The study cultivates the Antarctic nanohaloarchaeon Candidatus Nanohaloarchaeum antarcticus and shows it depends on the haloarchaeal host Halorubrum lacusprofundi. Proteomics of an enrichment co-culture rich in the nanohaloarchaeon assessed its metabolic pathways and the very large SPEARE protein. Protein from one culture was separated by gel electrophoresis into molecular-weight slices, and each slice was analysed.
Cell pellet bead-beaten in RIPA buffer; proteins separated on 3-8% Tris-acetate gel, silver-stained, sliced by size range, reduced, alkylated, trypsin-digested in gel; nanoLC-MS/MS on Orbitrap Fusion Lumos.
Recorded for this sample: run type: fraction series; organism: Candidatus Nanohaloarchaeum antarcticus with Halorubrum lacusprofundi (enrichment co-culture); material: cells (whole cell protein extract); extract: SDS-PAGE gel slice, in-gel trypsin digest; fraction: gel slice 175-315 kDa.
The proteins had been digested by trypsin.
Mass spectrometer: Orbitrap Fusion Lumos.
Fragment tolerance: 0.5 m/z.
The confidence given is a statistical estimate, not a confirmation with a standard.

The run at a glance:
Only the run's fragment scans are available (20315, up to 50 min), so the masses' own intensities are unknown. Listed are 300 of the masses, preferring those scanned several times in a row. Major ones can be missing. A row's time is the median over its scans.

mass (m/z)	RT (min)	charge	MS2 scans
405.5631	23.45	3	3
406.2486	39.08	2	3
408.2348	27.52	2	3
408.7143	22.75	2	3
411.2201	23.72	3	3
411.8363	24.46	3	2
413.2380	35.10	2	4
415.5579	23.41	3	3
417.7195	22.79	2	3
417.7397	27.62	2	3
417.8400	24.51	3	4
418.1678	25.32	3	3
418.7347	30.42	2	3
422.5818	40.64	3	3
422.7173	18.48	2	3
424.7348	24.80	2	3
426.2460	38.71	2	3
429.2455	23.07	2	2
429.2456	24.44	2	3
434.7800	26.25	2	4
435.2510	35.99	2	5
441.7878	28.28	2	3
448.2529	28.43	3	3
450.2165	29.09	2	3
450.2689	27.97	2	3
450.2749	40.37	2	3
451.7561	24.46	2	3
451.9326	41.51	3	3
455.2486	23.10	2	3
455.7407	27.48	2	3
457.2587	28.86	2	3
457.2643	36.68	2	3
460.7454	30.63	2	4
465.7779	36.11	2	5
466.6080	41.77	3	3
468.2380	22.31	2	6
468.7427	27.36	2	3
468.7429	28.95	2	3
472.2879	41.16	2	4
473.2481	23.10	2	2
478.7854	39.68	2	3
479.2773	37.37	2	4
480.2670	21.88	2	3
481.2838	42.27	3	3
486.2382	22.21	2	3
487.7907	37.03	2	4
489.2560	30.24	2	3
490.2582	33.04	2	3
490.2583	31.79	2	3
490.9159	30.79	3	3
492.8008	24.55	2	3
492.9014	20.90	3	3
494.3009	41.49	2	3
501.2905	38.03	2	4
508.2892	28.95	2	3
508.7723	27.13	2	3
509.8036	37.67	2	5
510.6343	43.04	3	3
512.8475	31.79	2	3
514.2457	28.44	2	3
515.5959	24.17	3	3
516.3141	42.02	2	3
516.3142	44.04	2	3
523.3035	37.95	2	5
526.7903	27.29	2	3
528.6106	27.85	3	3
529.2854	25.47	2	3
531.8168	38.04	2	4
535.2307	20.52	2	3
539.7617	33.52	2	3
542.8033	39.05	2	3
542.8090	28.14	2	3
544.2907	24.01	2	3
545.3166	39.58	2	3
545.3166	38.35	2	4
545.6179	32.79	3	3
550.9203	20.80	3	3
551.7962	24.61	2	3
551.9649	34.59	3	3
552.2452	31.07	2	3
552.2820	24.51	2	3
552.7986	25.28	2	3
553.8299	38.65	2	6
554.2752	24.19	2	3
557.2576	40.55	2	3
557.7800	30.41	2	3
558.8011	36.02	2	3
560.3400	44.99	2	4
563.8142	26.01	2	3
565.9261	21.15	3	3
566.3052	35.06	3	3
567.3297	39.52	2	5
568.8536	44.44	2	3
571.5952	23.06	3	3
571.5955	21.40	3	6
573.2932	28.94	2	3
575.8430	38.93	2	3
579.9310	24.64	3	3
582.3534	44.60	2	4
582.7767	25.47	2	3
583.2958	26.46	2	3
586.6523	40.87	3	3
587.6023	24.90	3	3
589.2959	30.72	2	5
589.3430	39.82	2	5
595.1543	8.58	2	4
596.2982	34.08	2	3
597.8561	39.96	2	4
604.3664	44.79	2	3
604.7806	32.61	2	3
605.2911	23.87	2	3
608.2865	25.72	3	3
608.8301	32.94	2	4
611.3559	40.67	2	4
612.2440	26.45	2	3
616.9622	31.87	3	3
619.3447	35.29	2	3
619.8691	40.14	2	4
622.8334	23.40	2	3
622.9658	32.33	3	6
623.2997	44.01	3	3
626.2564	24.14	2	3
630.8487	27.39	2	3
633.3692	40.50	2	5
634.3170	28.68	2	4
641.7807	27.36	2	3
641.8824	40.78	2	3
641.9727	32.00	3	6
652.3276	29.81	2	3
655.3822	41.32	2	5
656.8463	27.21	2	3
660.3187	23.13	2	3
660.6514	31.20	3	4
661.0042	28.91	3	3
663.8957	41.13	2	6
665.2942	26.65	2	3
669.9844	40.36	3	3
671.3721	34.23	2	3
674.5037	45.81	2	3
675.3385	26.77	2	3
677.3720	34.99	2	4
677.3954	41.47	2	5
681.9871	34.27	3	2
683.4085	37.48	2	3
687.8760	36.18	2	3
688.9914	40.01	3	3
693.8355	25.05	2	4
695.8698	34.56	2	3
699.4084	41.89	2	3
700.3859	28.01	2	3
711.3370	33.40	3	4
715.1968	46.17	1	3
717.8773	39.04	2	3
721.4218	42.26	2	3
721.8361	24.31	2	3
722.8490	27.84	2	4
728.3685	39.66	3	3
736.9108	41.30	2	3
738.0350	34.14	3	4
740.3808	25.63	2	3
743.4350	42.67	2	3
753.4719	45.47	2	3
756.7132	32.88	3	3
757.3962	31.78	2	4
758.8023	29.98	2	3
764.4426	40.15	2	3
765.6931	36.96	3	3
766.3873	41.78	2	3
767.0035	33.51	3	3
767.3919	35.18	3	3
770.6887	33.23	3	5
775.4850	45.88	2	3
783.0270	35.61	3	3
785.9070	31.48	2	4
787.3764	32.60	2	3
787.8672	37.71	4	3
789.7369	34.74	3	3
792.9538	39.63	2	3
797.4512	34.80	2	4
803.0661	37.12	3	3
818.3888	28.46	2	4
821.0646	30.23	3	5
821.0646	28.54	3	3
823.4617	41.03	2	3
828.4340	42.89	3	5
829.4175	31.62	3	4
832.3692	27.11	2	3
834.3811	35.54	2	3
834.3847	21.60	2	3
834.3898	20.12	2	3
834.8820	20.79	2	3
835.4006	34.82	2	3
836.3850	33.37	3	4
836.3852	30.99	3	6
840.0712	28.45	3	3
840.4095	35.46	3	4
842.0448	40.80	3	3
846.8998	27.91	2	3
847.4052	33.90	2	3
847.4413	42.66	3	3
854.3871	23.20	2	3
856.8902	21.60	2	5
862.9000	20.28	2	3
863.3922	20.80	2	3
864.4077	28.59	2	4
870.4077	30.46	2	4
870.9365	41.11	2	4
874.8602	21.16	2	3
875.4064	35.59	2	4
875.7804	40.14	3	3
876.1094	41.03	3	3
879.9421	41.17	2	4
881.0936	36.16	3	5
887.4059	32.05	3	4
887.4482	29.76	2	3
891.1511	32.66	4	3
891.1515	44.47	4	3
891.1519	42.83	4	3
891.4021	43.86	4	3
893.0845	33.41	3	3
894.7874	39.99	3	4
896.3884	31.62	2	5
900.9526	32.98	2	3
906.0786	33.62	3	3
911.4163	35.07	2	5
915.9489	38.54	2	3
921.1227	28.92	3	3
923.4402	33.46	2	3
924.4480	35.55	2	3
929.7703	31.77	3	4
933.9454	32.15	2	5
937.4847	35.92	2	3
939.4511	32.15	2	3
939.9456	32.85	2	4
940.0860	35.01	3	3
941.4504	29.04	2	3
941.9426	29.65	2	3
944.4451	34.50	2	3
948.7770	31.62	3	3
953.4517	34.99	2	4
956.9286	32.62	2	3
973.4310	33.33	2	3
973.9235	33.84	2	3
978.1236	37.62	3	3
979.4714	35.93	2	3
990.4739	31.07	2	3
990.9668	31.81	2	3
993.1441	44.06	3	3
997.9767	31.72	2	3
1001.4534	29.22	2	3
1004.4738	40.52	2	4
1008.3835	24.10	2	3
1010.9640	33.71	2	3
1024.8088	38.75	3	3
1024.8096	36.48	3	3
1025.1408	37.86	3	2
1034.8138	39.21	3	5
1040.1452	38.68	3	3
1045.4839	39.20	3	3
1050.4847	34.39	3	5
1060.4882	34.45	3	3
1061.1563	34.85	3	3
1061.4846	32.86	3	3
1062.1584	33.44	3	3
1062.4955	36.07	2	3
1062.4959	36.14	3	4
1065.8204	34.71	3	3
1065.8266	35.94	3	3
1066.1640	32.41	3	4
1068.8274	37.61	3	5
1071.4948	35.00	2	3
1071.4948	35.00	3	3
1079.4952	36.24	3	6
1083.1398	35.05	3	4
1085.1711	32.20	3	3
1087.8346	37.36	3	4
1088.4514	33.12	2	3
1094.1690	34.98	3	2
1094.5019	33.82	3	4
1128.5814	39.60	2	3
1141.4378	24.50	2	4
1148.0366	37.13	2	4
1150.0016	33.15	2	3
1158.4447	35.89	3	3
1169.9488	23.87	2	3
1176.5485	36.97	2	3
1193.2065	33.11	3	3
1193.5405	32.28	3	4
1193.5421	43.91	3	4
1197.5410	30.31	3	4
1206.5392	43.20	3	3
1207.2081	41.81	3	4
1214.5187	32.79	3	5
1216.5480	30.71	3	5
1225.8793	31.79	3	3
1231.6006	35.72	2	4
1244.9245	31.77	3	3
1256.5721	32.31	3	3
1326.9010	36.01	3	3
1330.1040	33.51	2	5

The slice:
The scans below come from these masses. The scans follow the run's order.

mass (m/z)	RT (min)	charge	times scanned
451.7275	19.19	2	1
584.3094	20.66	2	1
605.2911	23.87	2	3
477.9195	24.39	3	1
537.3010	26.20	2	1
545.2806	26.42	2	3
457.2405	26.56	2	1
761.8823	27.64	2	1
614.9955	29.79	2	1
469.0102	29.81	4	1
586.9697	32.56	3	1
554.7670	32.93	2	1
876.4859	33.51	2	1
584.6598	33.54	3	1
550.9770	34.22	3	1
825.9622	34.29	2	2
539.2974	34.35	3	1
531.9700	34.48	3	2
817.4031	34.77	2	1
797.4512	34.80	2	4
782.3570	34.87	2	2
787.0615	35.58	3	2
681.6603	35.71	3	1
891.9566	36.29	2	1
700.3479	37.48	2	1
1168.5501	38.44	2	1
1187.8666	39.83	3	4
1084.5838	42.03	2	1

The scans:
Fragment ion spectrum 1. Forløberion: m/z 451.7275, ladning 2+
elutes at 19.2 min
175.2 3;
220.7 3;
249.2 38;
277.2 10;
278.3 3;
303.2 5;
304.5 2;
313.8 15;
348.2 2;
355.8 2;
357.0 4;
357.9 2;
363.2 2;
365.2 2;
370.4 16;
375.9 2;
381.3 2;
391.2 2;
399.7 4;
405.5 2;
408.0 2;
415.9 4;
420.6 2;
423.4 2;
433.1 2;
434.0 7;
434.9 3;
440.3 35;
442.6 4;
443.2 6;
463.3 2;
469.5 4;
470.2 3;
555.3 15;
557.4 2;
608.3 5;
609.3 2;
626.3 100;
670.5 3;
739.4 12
Assigned peaks: 175.2 y1 +R | 303.2 y3 +GA | 440.3 y4 +H | 220.7 y4^2+ | 555.3 y5 +D | 626.3 y6 +A | 313.8 y6^2+ | 739.4 y7 +I | 370.4 y7^2+ | 277.2 b2 +YI | 348.2 b3 +A | 463.3 b4 +D | 608.3 y6-18 | 249.2 a2
Best match: YIADHGAR [firm]

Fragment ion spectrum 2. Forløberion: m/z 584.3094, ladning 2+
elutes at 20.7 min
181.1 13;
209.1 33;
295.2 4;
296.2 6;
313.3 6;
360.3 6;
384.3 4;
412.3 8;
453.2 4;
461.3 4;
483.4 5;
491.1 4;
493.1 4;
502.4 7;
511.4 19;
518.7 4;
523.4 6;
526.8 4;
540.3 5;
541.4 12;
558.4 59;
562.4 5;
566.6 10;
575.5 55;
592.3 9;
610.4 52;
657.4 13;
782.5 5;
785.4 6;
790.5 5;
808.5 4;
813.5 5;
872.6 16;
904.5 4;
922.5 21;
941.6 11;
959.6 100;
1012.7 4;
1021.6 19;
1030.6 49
Assigned peaks: 360.3 y3 +NVK | 461.3 y4 +T | 558.4 y5 +P | 657.4 y6 +V | 785.4 y7 +Q | 872.6 y8 +S | 959.6 y9 +S | 1030.6 y10 +A | 209.1 b2 +HA | 296.2 b3 +S | 610.4 b6 +SQV | 808.5 b8 +PT | 922.5 b9 +N | 1021.6 b10 +V | 540.3 y5-18 | 541.4 y5-17 | 384.3 y7-18^2+ | 941.6 y9-18 | 1012.7 y10-18 | 592.3 b6-18 | 790.5 b8-18 | 904.5 b9-18 | 181.1 a2 | 483.4 a5 | 511.4 b5 or b10^2+ | 575.5 p-18^2+
Best match: HASSQVPTNVK [firm]

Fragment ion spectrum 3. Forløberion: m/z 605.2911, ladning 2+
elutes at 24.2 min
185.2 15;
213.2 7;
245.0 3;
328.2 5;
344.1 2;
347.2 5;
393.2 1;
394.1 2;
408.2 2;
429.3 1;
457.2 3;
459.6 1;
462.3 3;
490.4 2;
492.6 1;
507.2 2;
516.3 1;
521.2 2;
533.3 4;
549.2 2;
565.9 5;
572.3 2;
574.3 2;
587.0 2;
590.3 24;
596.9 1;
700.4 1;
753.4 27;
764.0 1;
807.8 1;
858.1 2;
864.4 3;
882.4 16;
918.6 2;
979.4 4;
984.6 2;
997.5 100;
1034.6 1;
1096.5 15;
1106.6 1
Assigned peaks: 347.2 y3 +TAR | 462.3 y4 +D | 533.3 y5 +A | 590.3 y6 +G | 753.4 y7 +Y | 882.4 y8 +E | 997.5 y9 +D | 1096.5 y10 +V | 213.2 b2 +IV | 328.2 b3 +D | 457.2 b4 +E | 864.4 y8-18 | 979.4 y9-18 | 185.2 a2
Best match: IVDEYGADTAR [firm]

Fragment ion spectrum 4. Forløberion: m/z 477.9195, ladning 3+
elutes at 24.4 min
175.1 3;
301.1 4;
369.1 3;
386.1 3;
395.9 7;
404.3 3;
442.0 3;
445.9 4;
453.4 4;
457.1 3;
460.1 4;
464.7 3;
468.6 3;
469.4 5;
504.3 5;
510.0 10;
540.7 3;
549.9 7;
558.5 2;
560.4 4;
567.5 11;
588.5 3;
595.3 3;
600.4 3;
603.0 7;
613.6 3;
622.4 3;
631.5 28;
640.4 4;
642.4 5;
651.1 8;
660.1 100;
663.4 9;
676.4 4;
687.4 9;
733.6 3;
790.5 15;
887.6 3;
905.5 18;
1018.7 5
Assigned peaks: 175.1 y1 +R | 504.3 y4 +TVE | 733.6 y6 +TK | 790.5 y7 +G | 395.9 y7^2+ | 905.5 y8 +D | 453.4 y8^2+ | 1018.7 y9 +L | 510.0 y9^2+ | 567.5 y10^2+ +D | 603.0 y11^2+ +A | 631.5 y12^2+ +G | 660.1 y13^2+ +G | 642.4 b7 | 887.6 y8-18 | 622.4 y12-18^2+ | 651.1 y13-18^2+
Best match: IGGADLDGTKTVER [firm]

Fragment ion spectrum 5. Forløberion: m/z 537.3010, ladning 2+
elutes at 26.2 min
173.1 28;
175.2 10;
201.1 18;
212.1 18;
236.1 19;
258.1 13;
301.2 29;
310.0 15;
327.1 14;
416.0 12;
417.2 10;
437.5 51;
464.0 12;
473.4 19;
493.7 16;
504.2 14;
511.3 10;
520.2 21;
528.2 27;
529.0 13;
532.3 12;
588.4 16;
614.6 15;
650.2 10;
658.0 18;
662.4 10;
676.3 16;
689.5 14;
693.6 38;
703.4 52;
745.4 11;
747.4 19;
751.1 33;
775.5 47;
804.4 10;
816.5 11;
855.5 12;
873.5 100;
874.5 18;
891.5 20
Assigned peaks: 473.4 y4 | 588.4 y5 +D | 703.4 y6 +D | 816.5 y7 +I | 873.5 y8 +G | 437.5 y8^2+ | 201.1 b2 +SL | 258.1 b3 +G | 855.5 y8-18 | 173.1 a2 | 528.2 p-18^2+ | 874.5 y8 M+1
Best match: SLGIDDGLRK [firm]

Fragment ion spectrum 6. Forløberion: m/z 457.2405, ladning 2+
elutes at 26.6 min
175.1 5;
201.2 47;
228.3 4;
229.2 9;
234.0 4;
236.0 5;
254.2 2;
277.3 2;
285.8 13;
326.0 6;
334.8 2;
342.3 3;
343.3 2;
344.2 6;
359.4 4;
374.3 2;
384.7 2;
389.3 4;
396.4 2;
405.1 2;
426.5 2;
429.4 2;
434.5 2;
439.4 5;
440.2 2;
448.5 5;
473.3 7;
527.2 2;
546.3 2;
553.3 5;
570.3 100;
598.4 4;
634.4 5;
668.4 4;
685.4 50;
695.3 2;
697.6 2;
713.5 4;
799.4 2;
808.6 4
Assigned peaks: 175.1 y1 +R | 359.4 y3 +AI | 473.3 y4 +N | 570.3 y5 +P | 285.8 y5^2+ | 685.4 y6 +D | 229.2 b2 +DI | 344.2 b3 +D | 342.3 y3-17 | 553.3 y5-17 | 668.4 y6-17 | 201.2 a2 | 527.2 a5
Best match: DIDPNAIR [good]

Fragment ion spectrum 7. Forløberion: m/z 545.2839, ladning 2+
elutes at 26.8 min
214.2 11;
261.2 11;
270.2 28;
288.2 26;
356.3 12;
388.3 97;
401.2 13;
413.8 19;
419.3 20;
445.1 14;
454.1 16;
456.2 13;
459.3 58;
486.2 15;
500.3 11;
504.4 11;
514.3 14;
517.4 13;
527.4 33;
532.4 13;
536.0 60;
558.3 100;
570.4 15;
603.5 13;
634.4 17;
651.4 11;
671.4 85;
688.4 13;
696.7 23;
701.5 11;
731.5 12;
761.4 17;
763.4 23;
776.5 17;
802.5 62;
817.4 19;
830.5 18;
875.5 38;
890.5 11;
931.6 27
Assigned peaks: 388.3 y4 | 459.3 y5 +A | 558.3 y6 +V | 671.4 y7 +I | 802.5 y8 +M | 931.6 y9 +E | 288.2 b3 +GTE | 419.3 b4 +M | 532.4 b5 +I | 270.2 b3-18 | 401.2 b4-18 | 514.3 b5-18 | 536.0 p-18^2+
Best match: GTEMIVAPGSK [firm]

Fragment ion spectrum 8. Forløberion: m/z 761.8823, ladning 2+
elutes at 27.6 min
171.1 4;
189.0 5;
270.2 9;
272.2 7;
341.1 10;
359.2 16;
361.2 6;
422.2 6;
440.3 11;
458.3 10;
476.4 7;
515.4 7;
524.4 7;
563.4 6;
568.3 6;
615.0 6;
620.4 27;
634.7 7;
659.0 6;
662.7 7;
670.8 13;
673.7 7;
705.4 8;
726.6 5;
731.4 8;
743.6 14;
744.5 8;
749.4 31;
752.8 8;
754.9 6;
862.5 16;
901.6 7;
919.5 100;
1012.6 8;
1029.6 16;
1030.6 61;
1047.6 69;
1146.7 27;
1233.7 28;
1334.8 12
Assigned peaks: 361.2 y3 +TLK | 563.4 y5 +SD | 620.4 y6 +G | 749.4 y7 +E | 862.5 y8 +L | 919.5 y9 +G | 1047.6 y10 +Q | 524.4 y10^2+ | 1146.7 y11 +V | 1233.7 y12 +S | 1334.8 y13 +T | 189.0 b2 +TS | 731.4 y7-18 | 901.6 y9-18 | 515.4 y10-18^2+ | 659.0 y13-18^2+ | 171.1 b2-18 | 272.2 b3-18 | 359.2 b4-18 | 458.3 b5-18 | 1029.6 y10-18 or b11-18 | 1030.6 b11-17 or y10-17 | 752.8 p-18^2+
Best match: TSTSVQGLEGSDTLK [firm]

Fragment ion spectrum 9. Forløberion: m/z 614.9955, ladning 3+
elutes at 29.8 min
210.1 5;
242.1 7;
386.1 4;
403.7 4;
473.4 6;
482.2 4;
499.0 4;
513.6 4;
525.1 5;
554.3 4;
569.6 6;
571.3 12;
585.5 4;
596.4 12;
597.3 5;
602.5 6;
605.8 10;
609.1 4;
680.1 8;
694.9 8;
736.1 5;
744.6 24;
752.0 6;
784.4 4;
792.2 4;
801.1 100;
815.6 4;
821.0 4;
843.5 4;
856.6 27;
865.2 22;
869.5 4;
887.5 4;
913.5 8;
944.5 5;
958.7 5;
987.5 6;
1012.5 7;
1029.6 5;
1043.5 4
Assigned peaks: 473.4 y4 | 602.5 y5 +E | 843.5 y7 +QL | 680.1 y11^2+ | 744.6 y12^2+ +E | 801.1 y13^2+ +L | 865.2 y14^2+ +Q | 571.3 y14-18^3+ | 596.4 b5-17 | 597.3 b5-17 M+1
Best match: IQLEERTEQLEALNR as its M+1 isotope [firm]

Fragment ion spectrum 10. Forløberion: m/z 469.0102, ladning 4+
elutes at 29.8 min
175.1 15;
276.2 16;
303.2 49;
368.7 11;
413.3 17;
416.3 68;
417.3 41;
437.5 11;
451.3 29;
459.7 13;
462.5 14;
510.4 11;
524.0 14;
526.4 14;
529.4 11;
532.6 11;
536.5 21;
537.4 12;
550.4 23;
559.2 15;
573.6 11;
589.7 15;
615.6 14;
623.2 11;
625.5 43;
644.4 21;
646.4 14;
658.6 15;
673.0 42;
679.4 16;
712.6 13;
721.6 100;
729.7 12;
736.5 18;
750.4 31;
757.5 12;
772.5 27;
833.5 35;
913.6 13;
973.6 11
Assigned peaks: 175.1 y1 +R | 303.2 y3 +AG | 416.3 y4 +L | 529.4 y5 +L | 658.6 y6 +E | 772.5 y7 +N | 451.3 y8^2+ +K | 559.2 y10^2+ +SE | 615.6 y11^2+ +I | 721.6 y13^2+ +PD | 644.4 b6 | 757.5 b7 +I | 973.6 b9 +SE | 729.7 b13^2+ | 712.6 y13-18^2+ | 276.2 a3 | 673.0 y12^2+ or b12^2+
Best match: GVFKPDISEKNELLAGR [firm]

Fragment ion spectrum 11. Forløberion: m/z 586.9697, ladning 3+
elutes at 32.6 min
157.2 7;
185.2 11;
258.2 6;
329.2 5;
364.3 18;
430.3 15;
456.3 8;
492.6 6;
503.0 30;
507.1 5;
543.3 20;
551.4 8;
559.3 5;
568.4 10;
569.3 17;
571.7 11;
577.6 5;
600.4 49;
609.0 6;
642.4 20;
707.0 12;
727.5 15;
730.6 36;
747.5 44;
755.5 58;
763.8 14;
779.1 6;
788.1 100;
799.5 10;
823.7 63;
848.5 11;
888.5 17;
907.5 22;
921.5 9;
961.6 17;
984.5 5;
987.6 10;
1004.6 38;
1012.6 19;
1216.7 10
Assigned peaks: 329.2 y3 +GPR | 430.3 y4 +T | 543.3 y5 +L | 600.4 y6 +G | 747.5 y7 +F | 907.5 y8 +C(+57.02) | 1004.6 y9 +P | 503.0 y9^2+ | 559.3 y10^2+ +I | 730.6 y13^2+ +GRE | 788.1 y14^2+ +D | 823.7 y15^2+ +A | 185.2 b2 +LA | 642.4 b6 | 755.5 b7 +I | 1012.6 b9 +PC(+57.02) | 507.1 b9^2+ | 1216.7 b11 +FG | 609.0 b11^2+ | 779.1 y14-18^2+ | 707.0 b13-18^2+ | 727.5 a7 | 984.5 a9 | 571.7 b10-18^2+ or b10-17^2+
Best match: LADGREIPC(+57.02)FGLTGPR [firm]

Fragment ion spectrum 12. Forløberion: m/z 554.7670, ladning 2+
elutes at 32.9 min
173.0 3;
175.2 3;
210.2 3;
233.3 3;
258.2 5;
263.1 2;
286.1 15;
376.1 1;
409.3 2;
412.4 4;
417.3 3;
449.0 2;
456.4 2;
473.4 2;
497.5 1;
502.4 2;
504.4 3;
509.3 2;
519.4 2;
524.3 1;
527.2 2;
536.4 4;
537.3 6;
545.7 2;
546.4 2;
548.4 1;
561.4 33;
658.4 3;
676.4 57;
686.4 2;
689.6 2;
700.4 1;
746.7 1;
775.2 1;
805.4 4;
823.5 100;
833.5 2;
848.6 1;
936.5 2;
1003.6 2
Assigned peaks: 175.2 y1 +R | 417.3 y3 +LE | 504.4 y4 +S | 561.4 y5 +G | 676.4 y6 +D | 823.5 y7 +F | 412.4 y7^2+ | 936.5 y8 +L | 173.0 b2 +DG | 286.1 b3 +L | 658.4 y6-18 | 258.2 a3
Best match: DGLFDGSLER [firm]

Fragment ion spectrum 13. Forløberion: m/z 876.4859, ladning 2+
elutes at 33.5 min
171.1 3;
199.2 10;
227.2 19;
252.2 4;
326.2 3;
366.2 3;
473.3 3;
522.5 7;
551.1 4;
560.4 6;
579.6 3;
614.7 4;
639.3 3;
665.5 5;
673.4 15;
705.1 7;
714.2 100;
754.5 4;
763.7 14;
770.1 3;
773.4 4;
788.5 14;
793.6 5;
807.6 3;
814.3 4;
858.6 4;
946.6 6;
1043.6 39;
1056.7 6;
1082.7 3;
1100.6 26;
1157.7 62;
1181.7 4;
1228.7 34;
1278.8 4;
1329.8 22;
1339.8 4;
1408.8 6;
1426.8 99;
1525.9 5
Assigned peaks: 473.3 y5 | 560.4 y6 +S | 673.4 y7 +L | 788.5 y8 +D | 1043.6 y11 +PAS | 522.5 y11^2+ | 1100.6 y12 +G | 551.1 y12^2+ | 1157.7 y13 +G | 579.6 y13^2+ | 1228.7 y14 +A | 1329.8 y15 +T | 665.5 y15^2+ | 1426.8 y16 +P | 714.2 y16^2+ | 1525.9 y17 +V | 763.7 y17^2+ | 227.2 b2 +IL | 326.2 b3 +V | 858.6 y9-17 | 1082.7 y12-18 | 1408.8 y16-18 | 705.1 y16-18^2+ | 754.5 y17-18^2+ | 199.2 a2
Best match: ILVPTAGGPASDLSGAVAR [firm]

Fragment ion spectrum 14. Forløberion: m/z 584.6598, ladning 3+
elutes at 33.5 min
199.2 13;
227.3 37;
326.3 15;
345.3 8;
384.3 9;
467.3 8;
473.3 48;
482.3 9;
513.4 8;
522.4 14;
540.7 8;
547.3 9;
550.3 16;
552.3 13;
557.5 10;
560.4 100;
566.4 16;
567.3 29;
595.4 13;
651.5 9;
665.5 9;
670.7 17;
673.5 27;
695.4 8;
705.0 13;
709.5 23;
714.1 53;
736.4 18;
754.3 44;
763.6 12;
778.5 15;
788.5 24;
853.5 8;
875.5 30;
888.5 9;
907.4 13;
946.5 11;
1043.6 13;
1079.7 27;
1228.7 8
Same neutral mass as scan 13, in a different charge state and at about the same time. Recurring here: scan 13's y7, y8, y11, y11^2+, y14, y15^2+, y16^2+ and y17^2+.
Assigned peaks: 345.3 y3 +VAR | 473.3 y5 +GA | 560.4 y6 +S | 673.5 y7 +L | 788.5 y8 +D | 875.5 y9 +S | 946.5 y10 +A | 1043.6 y11 +P | 522.4 y11^2+ | 1228.7 y14 +AGG | 665.5 y15^2+ +T | 714.1 y16^2+ +P | 763.6 y17^2+ +V | 227.3 b2 +IL | 326.3 b3 +V | 595.4 b6 +PTA | 709.5 b8 +GG | 1079.7 b12 | 540.7 b12^2+ | 754.3 b17^2+ | 513.4 y11-18^2+ | 695.4 b16-18^2+ | 199.2 a2
Best match: ILVPTAGGPASDLSGAVAR [firm]

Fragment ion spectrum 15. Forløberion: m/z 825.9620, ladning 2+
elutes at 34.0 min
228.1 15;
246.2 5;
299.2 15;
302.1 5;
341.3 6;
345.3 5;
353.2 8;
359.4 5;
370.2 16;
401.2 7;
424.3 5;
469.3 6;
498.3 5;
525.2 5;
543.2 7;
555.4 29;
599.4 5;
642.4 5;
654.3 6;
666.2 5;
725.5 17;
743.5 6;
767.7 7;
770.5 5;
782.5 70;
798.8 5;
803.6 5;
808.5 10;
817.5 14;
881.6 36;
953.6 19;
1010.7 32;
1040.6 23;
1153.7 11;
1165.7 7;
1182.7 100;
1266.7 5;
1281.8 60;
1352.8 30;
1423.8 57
Assigned peaks: 246.2 y2 +AR | 359.4 y3 +I | 555.4 y5 +PV | 725.5 y7 +GL | 782.5 y8 +G | 881.6 y9 +V | 1010.7 y10 +E | 1182.7 y11 +D(+57.02) | 1281.8 y12 +V | 1352.8 y13 +A | 1423.8 y14 +A | 228.1 b2 +VQ | 299.2 b3 +A | 370.2 b4 +A | 469.3 b5 +V | 770.5 b7 +D(+57.02)E | 341.3 y3-18 | 353.2 b4-17
Best match: VQAAVD(+57.02)EVGGLPVIAR [good]

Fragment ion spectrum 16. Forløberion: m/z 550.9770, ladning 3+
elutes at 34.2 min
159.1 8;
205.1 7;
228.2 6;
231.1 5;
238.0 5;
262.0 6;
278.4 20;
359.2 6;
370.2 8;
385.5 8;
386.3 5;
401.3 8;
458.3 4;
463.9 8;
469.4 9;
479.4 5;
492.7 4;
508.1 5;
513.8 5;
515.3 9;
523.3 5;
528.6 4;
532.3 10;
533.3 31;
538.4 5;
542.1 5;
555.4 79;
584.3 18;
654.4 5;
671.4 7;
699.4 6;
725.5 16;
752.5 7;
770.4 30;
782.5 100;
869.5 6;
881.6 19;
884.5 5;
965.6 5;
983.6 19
Same neutral mass as scan 15, at another charge and at about the same time. A modification may sit on another residue here, which would move the fragments between the two sites. Shared peaks include scan 15's b4, b5, b7, y3, y5, y7, y8 and y9.
Assigned peaks: 359.2 y3 +IAR | 458.3 y4 +V | 555.4 y5 +P | 278.4 y5^2+ | 725.5 y7 +GL | 782.5 y8 +G | 881.6 y9 +V | 370.2 b4 | 469.4 b5 +V | 584.3 b6 +D | 770.4 b7 +E(+57.02) | 869.5 b8 +V | 463.9 b9^2+ +G | 983.6 b10 +G | 538.4 y5-17 | 752.5 b7-18
Best match: VQAAVDE(+57.02)VGGLPVIAR [fair]; else VQAAVD(+57.02)EVGGLPVIAR [speculative]
Too few site-determining ions to place the modification firmly.

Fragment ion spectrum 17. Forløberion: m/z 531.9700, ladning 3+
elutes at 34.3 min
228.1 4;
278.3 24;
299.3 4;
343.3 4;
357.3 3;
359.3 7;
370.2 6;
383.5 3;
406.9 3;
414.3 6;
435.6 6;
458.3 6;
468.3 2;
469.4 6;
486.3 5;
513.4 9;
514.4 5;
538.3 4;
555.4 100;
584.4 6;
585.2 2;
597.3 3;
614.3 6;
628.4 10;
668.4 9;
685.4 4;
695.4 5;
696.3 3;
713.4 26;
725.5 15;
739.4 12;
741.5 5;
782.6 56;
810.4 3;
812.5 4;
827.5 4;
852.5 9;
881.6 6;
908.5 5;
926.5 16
Against scan 15, the neutral mass is about 57.02 Da lighter. Shared peaks include that scan's b3, b4, b5, y3, y5, y7, y8 and y9. Moved by the same mass: scan 15's b7 to 713.4.
Assigned peaks: 359.3 y3 +IAR | 458.3 y4 +V | 555.4 y5 +P | 278.3 y5^2+ | 668.4 y6 +L | 725.5 y7 +G | 782.6 y8 +G | 881.6 y9 +V | 228.1 b2 +VQ | 299.3 b3 +A | 370.2 b4 +A | 469.4 b5 +V | 584.4 b6 +D | 713.4 b7 +E | 812.5 b8 +V | 406.9 b8^2+ | 926.5 b10 +GG | 538.3 y5-17 | 695.4 b7-18 | 852.5 b9-17 | 685.4 a7 | 585.2 b6 M+1
Best match: VQAAVDEVGGLPVIAR [firm]

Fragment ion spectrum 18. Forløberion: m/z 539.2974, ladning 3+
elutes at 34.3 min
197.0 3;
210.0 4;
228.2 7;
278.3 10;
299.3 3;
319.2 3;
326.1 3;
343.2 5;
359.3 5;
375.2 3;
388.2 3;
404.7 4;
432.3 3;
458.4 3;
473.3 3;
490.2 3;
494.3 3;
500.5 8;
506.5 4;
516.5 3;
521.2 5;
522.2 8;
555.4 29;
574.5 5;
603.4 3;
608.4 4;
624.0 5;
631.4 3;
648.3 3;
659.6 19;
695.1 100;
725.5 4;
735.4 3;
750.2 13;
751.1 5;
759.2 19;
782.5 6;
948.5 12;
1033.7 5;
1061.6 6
Against scan 17, this peptide measures about 21.98 Da heavier. The peaks in common include scan 17's b3, y3, y4, y5, y5^2+, y7 and y8. Shifted by that mass: scan 17's b7 to 735.4, b10 to 948.5.
Assigned peaks: 359.3 y3 +IAR | 458.4 y4 +V | 555.4 y5 +P | 278.3 y5^2+ | 725.5 y7 +GL | 782.5 y8 +G | 574.5 y11^2+ +DE(+21.98)V | 624.0 y12^2+ +V | 659.6 y13^2+ +A | 695.1 y14^2+ +A | 759.2 y15^2+ +Q | 299.3 b3 +VQA | 735.4 b7 | 948.5 b10 +VGG | 1061.6 b11 +L | 750.2 y15-18^2+ | 522.2 b11-18^2+
Best match: VQAAVDEVGGLPVIAR, carrying a sodium ion in place of a proton (+21.982 Da) at an undetermined site [good]

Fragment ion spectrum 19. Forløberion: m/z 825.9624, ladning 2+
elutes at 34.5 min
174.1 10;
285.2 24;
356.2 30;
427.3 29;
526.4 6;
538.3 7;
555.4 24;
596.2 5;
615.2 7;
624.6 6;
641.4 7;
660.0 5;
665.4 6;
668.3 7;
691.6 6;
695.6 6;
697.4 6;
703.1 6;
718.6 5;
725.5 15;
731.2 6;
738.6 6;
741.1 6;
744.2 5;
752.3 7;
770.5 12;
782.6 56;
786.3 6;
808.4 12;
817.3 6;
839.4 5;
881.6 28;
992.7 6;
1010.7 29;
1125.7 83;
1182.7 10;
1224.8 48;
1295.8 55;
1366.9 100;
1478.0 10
The same precursor as scan 15 and at about the same time. A modification may sit on another residue here, which would move the fragments between the two sites. Recurring here: that scan's b7, y5, y7, y8, y9 and y10.
Assigned peaks: 555.4 y5 | 725.5 y7 +GL | 782.6 y8 +G | 881.6 y9 +V | 1010.7 y10 +E | 1125.7 y11 +D | 1224.8 y12 +V | 1295.8 y13 +A | 1366.9 y14 +A | 285.2 b2 +(+57.02)-VQ | 356.2 b3 +A | 427.3 b4 +A | 526.4 b5 +V | 641.4 b6 +D | 770.5 b7 +E | 538.3 y5-17 | 992.7 y10-18 | 1478.0 y15-17 | 752.3 b7-18
Best match: (+57.02)-VQAAVDEVGGLPVIAR [fair]

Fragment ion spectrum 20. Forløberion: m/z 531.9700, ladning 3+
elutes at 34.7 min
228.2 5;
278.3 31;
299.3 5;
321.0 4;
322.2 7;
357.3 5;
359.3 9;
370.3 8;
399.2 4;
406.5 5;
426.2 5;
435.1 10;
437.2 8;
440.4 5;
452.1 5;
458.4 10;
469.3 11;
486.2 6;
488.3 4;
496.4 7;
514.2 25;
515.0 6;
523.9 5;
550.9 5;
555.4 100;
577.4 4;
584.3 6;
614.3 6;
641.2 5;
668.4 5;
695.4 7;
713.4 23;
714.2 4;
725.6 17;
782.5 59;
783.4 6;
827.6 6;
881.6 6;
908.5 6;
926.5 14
The same precursor as scan 17 and at about the same time. Shared peaks include that scan's y3, y4, y5, y5^2+, y6, y7, y8 and y9.
Assigned peaks: 359.3 y3 +IAR | 458.4 y4 +V | 555.4 y5 +P | 278.3 y5^2+ | 668.4 y6 +L | 725.6 y7 +G | 782.5 y8 +G | 881.6 y9 +V | 299.3 b3 +VQA | 370.3 b4 +A | 469.3 b5 +V | 584.3 b6 +D | 713.4 b7 +E | 435.1 b9^2+ +VG | 926.5 b10 +G | 695.4 b7-18 | 908.5 b10-18 | 714.2 b7 M+1 | 783.4 y8 M+1
Best match: VQAAVDEVGGLPVIAR [firm]

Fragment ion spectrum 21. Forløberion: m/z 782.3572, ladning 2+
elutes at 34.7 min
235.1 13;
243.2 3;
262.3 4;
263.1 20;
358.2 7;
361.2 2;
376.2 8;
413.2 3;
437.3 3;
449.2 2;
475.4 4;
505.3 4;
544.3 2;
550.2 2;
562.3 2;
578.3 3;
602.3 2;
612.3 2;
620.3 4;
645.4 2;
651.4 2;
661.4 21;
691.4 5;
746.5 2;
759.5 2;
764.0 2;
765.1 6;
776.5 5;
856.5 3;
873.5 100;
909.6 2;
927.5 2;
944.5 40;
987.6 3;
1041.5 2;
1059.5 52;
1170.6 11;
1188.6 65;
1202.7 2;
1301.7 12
Assigned peaks: 262.3 y2 +SR | 361.2 y3 +V | 475.4 y4 +N | 661.4 y5 +W | 776.5 y6 +D | 873.5 y7 +P | 437.3 y7^2+ | 944.5 y8 +A | 1059.5 y9 +D | 1188.6 y10 +E | 1301.7 y11 +I | 263.1 b2 +DF | 376.2 b3 +I | 505.3 b4 +E | 620.3 b5 +D | 691.4 b6 +A | 759.5 y6-17 | 856.5 y7-17 | 927.5 y8-17 | 1041.5 y9-18 | 1170.6 y10-18 | 358.2 b3-18 | 602.3 b5-18 | 235.1 a2
Best match: DFIEDAPDWNVSR [firm]

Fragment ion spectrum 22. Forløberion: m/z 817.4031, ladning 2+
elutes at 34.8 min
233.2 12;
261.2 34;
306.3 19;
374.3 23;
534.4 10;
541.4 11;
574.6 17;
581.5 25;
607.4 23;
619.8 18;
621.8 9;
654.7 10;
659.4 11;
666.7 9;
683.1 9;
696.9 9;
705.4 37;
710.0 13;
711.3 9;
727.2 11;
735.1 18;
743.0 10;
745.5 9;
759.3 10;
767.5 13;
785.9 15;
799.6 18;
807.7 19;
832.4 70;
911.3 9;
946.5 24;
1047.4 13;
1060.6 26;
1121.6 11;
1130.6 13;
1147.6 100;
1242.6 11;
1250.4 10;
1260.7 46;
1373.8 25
Assigned peaks: 306.3 y2 +MR | 607.4 y5 +GED | 832.4 y7 +PQ | 946.5 y8 +N | 1060.6 y9 +N | 1147.6 y10 +S | 1260.7 y11 +L | 1373.8 y12 +L | 261.2 b2 +LF | 374.3 b3 +L | 1130.6 y10-17 | 1242.6 y11-18 | 621.8 y11-18^2+ | 233.2 a2 | 574.6 y10^2+ or b5
Best match: LFLLSNNPQGEDMR [firm]

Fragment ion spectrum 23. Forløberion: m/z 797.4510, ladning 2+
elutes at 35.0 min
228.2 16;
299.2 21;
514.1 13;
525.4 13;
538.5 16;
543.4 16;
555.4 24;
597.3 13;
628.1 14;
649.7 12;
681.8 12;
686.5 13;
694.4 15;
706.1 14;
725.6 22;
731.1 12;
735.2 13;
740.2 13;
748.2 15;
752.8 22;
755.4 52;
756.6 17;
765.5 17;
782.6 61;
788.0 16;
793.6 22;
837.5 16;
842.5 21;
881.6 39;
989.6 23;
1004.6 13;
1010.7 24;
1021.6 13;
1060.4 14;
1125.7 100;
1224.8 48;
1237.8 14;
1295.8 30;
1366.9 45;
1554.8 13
Same neutral mass as scan 17, at another charge. Recurring here: that scan's b2, b3, y5, y7, y8 and y9.
Assigned peaks: 555.4 y5 | 725.6 y7 +GL | 782.6 y8 +G | 881.6 y9 +V | 1010.7 y10 +E | 1125.7 y11 +D | 1224.8 y12 +V | 1295.8 y13 +A | 1366.9 y14 +A | 748.2 y15^2+ +Q | 228.2 b2 +VQ | 299.2 b3 +A | 538.5 y5-17 | 765.5 y8-17 | 1021.6 b11-18
Best match: VQAAVDEVGGLPVIAR [firm]

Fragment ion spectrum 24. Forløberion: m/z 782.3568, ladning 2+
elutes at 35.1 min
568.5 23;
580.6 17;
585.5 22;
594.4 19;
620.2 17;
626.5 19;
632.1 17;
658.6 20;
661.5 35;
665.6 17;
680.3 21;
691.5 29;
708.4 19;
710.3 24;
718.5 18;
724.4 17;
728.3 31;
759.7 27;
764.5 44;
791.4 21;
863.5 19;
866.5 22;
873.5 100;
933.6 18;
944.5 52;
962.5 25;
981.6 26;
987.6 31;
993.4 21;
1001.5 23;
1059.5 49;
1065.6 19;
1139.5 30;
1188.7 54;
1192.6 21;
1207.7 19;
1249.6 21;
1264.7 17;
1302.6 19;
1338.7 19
The same precursor as scan 21 and at about the same time. Shared peaks include that scan's b5, y5, y7, y8, y9 and y10.
Assigned peaks: 661.5 y5 | 873.5 y7 +PD | 944.5 y8 +A | 1059.5 y9 +D | 1188.7 y10 +E | 620.2 b5 | 1302.6 b11
Best match: DFIEDAPDWNVSR [firm]

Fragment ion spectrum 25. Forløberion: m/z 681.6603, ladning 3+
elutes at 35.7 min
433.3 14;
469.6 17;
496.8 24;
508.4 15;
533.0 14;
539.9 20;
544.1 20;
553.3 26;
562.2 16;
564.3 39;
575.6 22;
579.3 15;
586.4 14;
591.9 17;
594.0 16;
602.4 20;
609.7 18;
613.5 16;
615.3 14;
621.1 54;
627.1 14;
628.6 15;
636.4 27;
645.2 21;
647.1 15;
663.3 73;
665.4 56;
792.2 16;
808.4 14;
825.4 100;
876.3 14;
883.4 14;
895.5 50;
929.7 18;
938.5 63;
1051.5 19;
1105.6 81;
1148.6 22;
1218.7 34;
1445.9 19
Assigned peaks: 665.4 y5 | 825.4 y6 +C(+57.02) | 938.5 y7 +L | 1051.5 y8 +L | 1148.6 y9 +P | 1445.9 y12 +PSL | 792.2 y13^2+ +H | 876.3 y15^2+ +AP | 895.5 b8 | 496.8 b9^2+ +P | 1105.6 b10 +L | 553.3 b10^2+ | 1218.7 b11 +L | 609.7 b11^2+ | 808.4 y6-17 | 433.3 a4
Best match: YEAPHPSLPLLC(+57.02)AM(+15.99)E(+14.02)ER [tentative]; else YEAPHPSLPLLC(+57.02)AM(+15.99)EE(+14.02)R [tentative]
Too few site-determining ions to place the modification firmly.

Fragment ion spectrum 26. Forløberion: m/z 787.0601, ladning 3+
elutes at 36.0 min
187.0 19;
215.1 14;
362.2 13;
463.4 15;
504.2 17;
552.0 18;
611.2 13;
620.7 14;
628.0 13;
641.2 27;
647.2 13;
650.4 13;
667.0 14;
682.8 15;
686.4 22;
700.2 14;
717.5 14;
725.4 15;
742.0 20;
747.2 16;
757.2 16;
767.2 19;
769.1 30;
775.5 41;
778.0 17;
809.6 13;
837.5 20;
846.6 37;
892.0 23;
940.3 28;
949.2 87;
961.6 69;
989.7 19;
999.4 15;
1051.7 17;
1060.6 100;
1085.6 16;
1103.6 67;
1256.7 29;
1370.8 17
Assigned peaks: 504.2 y4 | 775.5 y7 +GTL | 846.6 y8 +A | 961.6 y9 +D | 1060.6 y10 +V | 1256.7 y12 +PV | 1370.8 y13 +N | 949.2 y18^2+ | 999.4 y19^2+ +T | 667.0 y19^3+ | 215.1 b2 +DV | 362.2 b3 +F | 463.4 b4 +T | 989.7 b9 | 1103.6 b10 +N | 650.4 b12^2+ +PV | 700.2 b13^2+ +V | 757.2 b14^2+ +D | 940.3 y18-18^2+ | 1085.6 b10-18
Best match: DVFTPGDKENPVVDAGTLLDEK [good]

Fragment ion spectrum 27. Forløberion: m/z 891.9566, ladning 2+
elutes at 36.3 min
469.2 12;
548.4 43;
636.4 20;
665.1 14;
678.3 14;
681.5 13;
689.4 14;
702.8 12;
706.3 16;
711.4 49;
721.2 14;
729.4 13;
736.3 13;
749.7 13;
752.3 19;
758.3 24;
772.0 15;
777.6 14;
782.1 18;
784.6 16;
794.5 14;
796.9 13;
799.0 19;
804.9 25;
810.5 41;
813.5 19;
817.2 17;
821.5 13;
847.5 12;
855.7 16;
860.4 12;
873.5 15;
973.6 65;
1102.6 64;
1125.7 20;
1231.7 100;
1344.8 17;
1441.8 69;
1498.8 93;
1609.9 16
Assigned peaks: 548.4 y4 | 711.4 y5 +Y | 810.5 y6 +V | 973.6 y7 +Y | 1102.6 y8 +E | 1231.7 y9 +E | 1344.8 y10 +I | 1441.8 y11 +P | 1498.8 y12 +G | 681.5 b7 | 1609.9 y13-17
Best match: GVQGPIEEYVYPIYR [firm]

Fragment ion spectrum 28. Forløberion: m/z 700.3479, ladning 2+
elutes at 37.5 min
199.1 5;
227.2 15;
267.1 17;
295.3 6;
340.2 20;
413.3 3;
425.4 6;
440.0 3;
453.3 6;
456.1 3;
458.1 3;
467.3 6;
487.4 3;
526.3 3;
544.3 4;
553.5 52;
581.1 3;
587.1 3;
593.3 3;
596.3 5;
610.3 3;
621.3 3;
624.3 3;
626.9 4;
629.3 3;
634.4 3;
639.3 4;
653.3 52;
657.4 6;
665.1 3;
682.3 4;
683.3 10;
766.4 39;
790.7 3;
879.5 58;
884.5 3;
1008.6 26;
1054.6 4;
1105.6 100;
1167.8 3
Assigned peaks: 467.3 y3 +YER | 596.3 y4 +E | 653.3 y5 +G | 766.4 y6 +I | 879.5 y7 +L | 1008.6 y8 +E | 1105.6 y9 +P | 553.5 y9^2+ | 626.9 y10^2+ +F | 295.3 b2 +FF | 634.4 b5 +PEL | 544.3 y9-18^2+ | 267.1 a2
Best match: FFPELIGEYER [firm]

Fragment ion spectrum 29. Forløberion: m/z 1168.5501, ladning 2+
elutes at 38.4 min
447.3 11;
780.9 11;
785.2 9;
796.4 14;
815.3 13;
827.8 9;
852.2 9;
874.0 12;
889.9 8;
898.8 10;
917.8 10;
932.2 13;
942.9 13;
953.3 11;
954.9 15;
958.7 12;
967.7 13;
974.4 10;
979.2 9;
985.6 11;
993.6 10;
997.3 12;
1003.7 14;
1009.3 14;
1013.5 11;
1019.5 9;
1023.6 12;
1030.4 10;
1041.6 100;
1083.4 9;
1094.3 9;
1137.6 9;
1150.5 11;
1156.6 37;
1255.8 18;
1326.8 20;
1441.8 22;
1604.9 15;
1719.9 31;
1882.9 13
Assigned peaks: 1041.6 y9 | 1156.6 y10 +D | 1255.8 y11 +V | 1326.8 y12 +A | 1441.8 y13 +D | 1604.9 y14 +Y | 1719.9 y15 +D | 1882.9 y16 +Y | 1023.6 y9-18
Best match: GLDPAYDYDAVDPETLLESPR [firm]

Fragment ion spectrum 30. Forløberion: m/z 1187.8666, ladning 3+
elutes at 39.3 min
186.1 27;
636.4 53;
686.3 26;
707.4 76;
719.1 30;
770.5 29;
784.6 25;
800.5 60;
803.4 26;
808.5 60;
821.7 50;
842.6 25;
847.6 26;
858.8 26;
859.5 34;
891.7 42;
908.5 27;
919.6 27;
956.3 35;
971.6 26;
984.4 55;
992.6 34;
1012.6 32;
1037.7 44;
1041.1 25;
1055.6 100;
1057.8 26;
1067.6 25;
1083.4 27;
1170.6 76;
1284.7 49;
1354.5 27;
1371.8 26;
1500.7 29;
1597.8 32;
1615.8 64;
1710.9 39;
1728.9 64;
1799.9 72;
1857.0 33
Assigned peaks: nothing assigned
Best match: no reliable match

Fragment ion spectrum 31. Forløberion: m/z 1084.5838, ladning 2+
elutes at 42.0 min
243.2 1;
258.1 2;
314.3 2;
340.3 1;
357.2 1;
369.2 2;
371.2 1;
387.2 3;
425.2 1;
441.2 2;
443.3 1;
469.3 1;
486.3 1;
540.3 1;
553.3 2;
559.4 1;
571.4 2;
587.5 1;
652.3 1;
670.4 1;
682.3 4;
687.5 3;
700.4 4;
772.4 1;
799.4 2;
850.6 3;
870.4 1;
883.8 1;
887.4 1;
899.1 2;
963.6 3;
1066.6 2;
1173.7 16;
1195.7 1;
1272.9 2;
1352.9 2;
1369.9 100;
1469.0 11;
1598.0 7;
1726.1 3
Assigned peaks: 687.5 y6 | 850.6 y7 +Y | 963.6 y8 +I | 1173.7 y10 +PI | 1272.9 y11 +V | 1369.9 y12 +P | 1469.0 y13 +V | 1598.0 y14 +E | 1726.1 y15 +Q | 314.3 b3 +EAL | 443.3 b4 +E | 571.4 b5 +Q | 700.4 b6 +E | 799.4 b7 +V | 682.3 b6-18
Best match: EALEQEVPVPIIYQALAER [firm]

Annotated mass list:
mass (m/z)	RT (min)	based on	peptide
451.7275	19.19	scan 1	YIADHGAR
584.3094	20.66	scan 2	HASSQVPTNVK
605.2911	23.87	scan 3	IVDEYGADTAR
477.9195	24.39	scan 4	IGGADLDGTKTVER
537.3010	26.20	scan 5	SLGIDDGLRK
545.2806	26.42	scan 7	GTEMIVAPGSK
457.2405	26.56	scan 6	DIDPNAIR
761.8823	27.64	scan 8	TSTSVQGLEGSDTLK
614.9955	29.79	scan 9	IQLEERTEQLEALNR as its M+1 isotope
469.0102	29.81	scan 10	GVFKPDISEKNELLAGR
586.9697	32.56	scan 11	LADGREIPC(+57.02)FGLTGPR
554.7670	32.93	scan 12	DGLFDGSLER
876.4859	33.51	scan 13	ILVPTAGGPASDLSGAVAR
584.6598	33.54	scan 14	ILVPTAGGPASDLSGAVAR
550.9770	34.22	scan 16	VQAAVDE(+57.02)VGGLPVIAR (site uncertain)
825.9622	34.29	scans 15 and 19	VQAAVD(+57.02)EVGGLPVIAR
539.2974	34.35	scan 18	VQAAVDEVGGLPVIAR plus a sodium ion in place of a proton (+21.982 Da), site not determined
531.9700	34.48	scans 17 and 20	VQAAVDEVGGLPVIAR
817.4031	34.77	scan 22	LFLLSNNPQGEDMR
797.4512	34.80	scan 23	VQAAVDEVGGLPVIAR
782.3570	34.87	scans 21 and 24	DFIEDAPDWNVSR
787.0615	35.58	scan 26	DVFTPGDKENPVVDAGTLLDEK
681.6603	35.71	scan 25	YEAPHPSLPLLC(+57.02)AM(+15.99)E(+14.02)ER (site uncertain)
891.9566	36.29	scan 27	GVQGPIEEYVYPIYR
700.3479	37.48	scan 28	FFPELIGEYER
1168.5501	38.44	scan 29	GLDPAYDYDAVDPETLLESPR
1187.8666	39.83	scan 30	unlabelled
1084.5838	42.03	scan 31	EALEQEVPVPIIYQALAER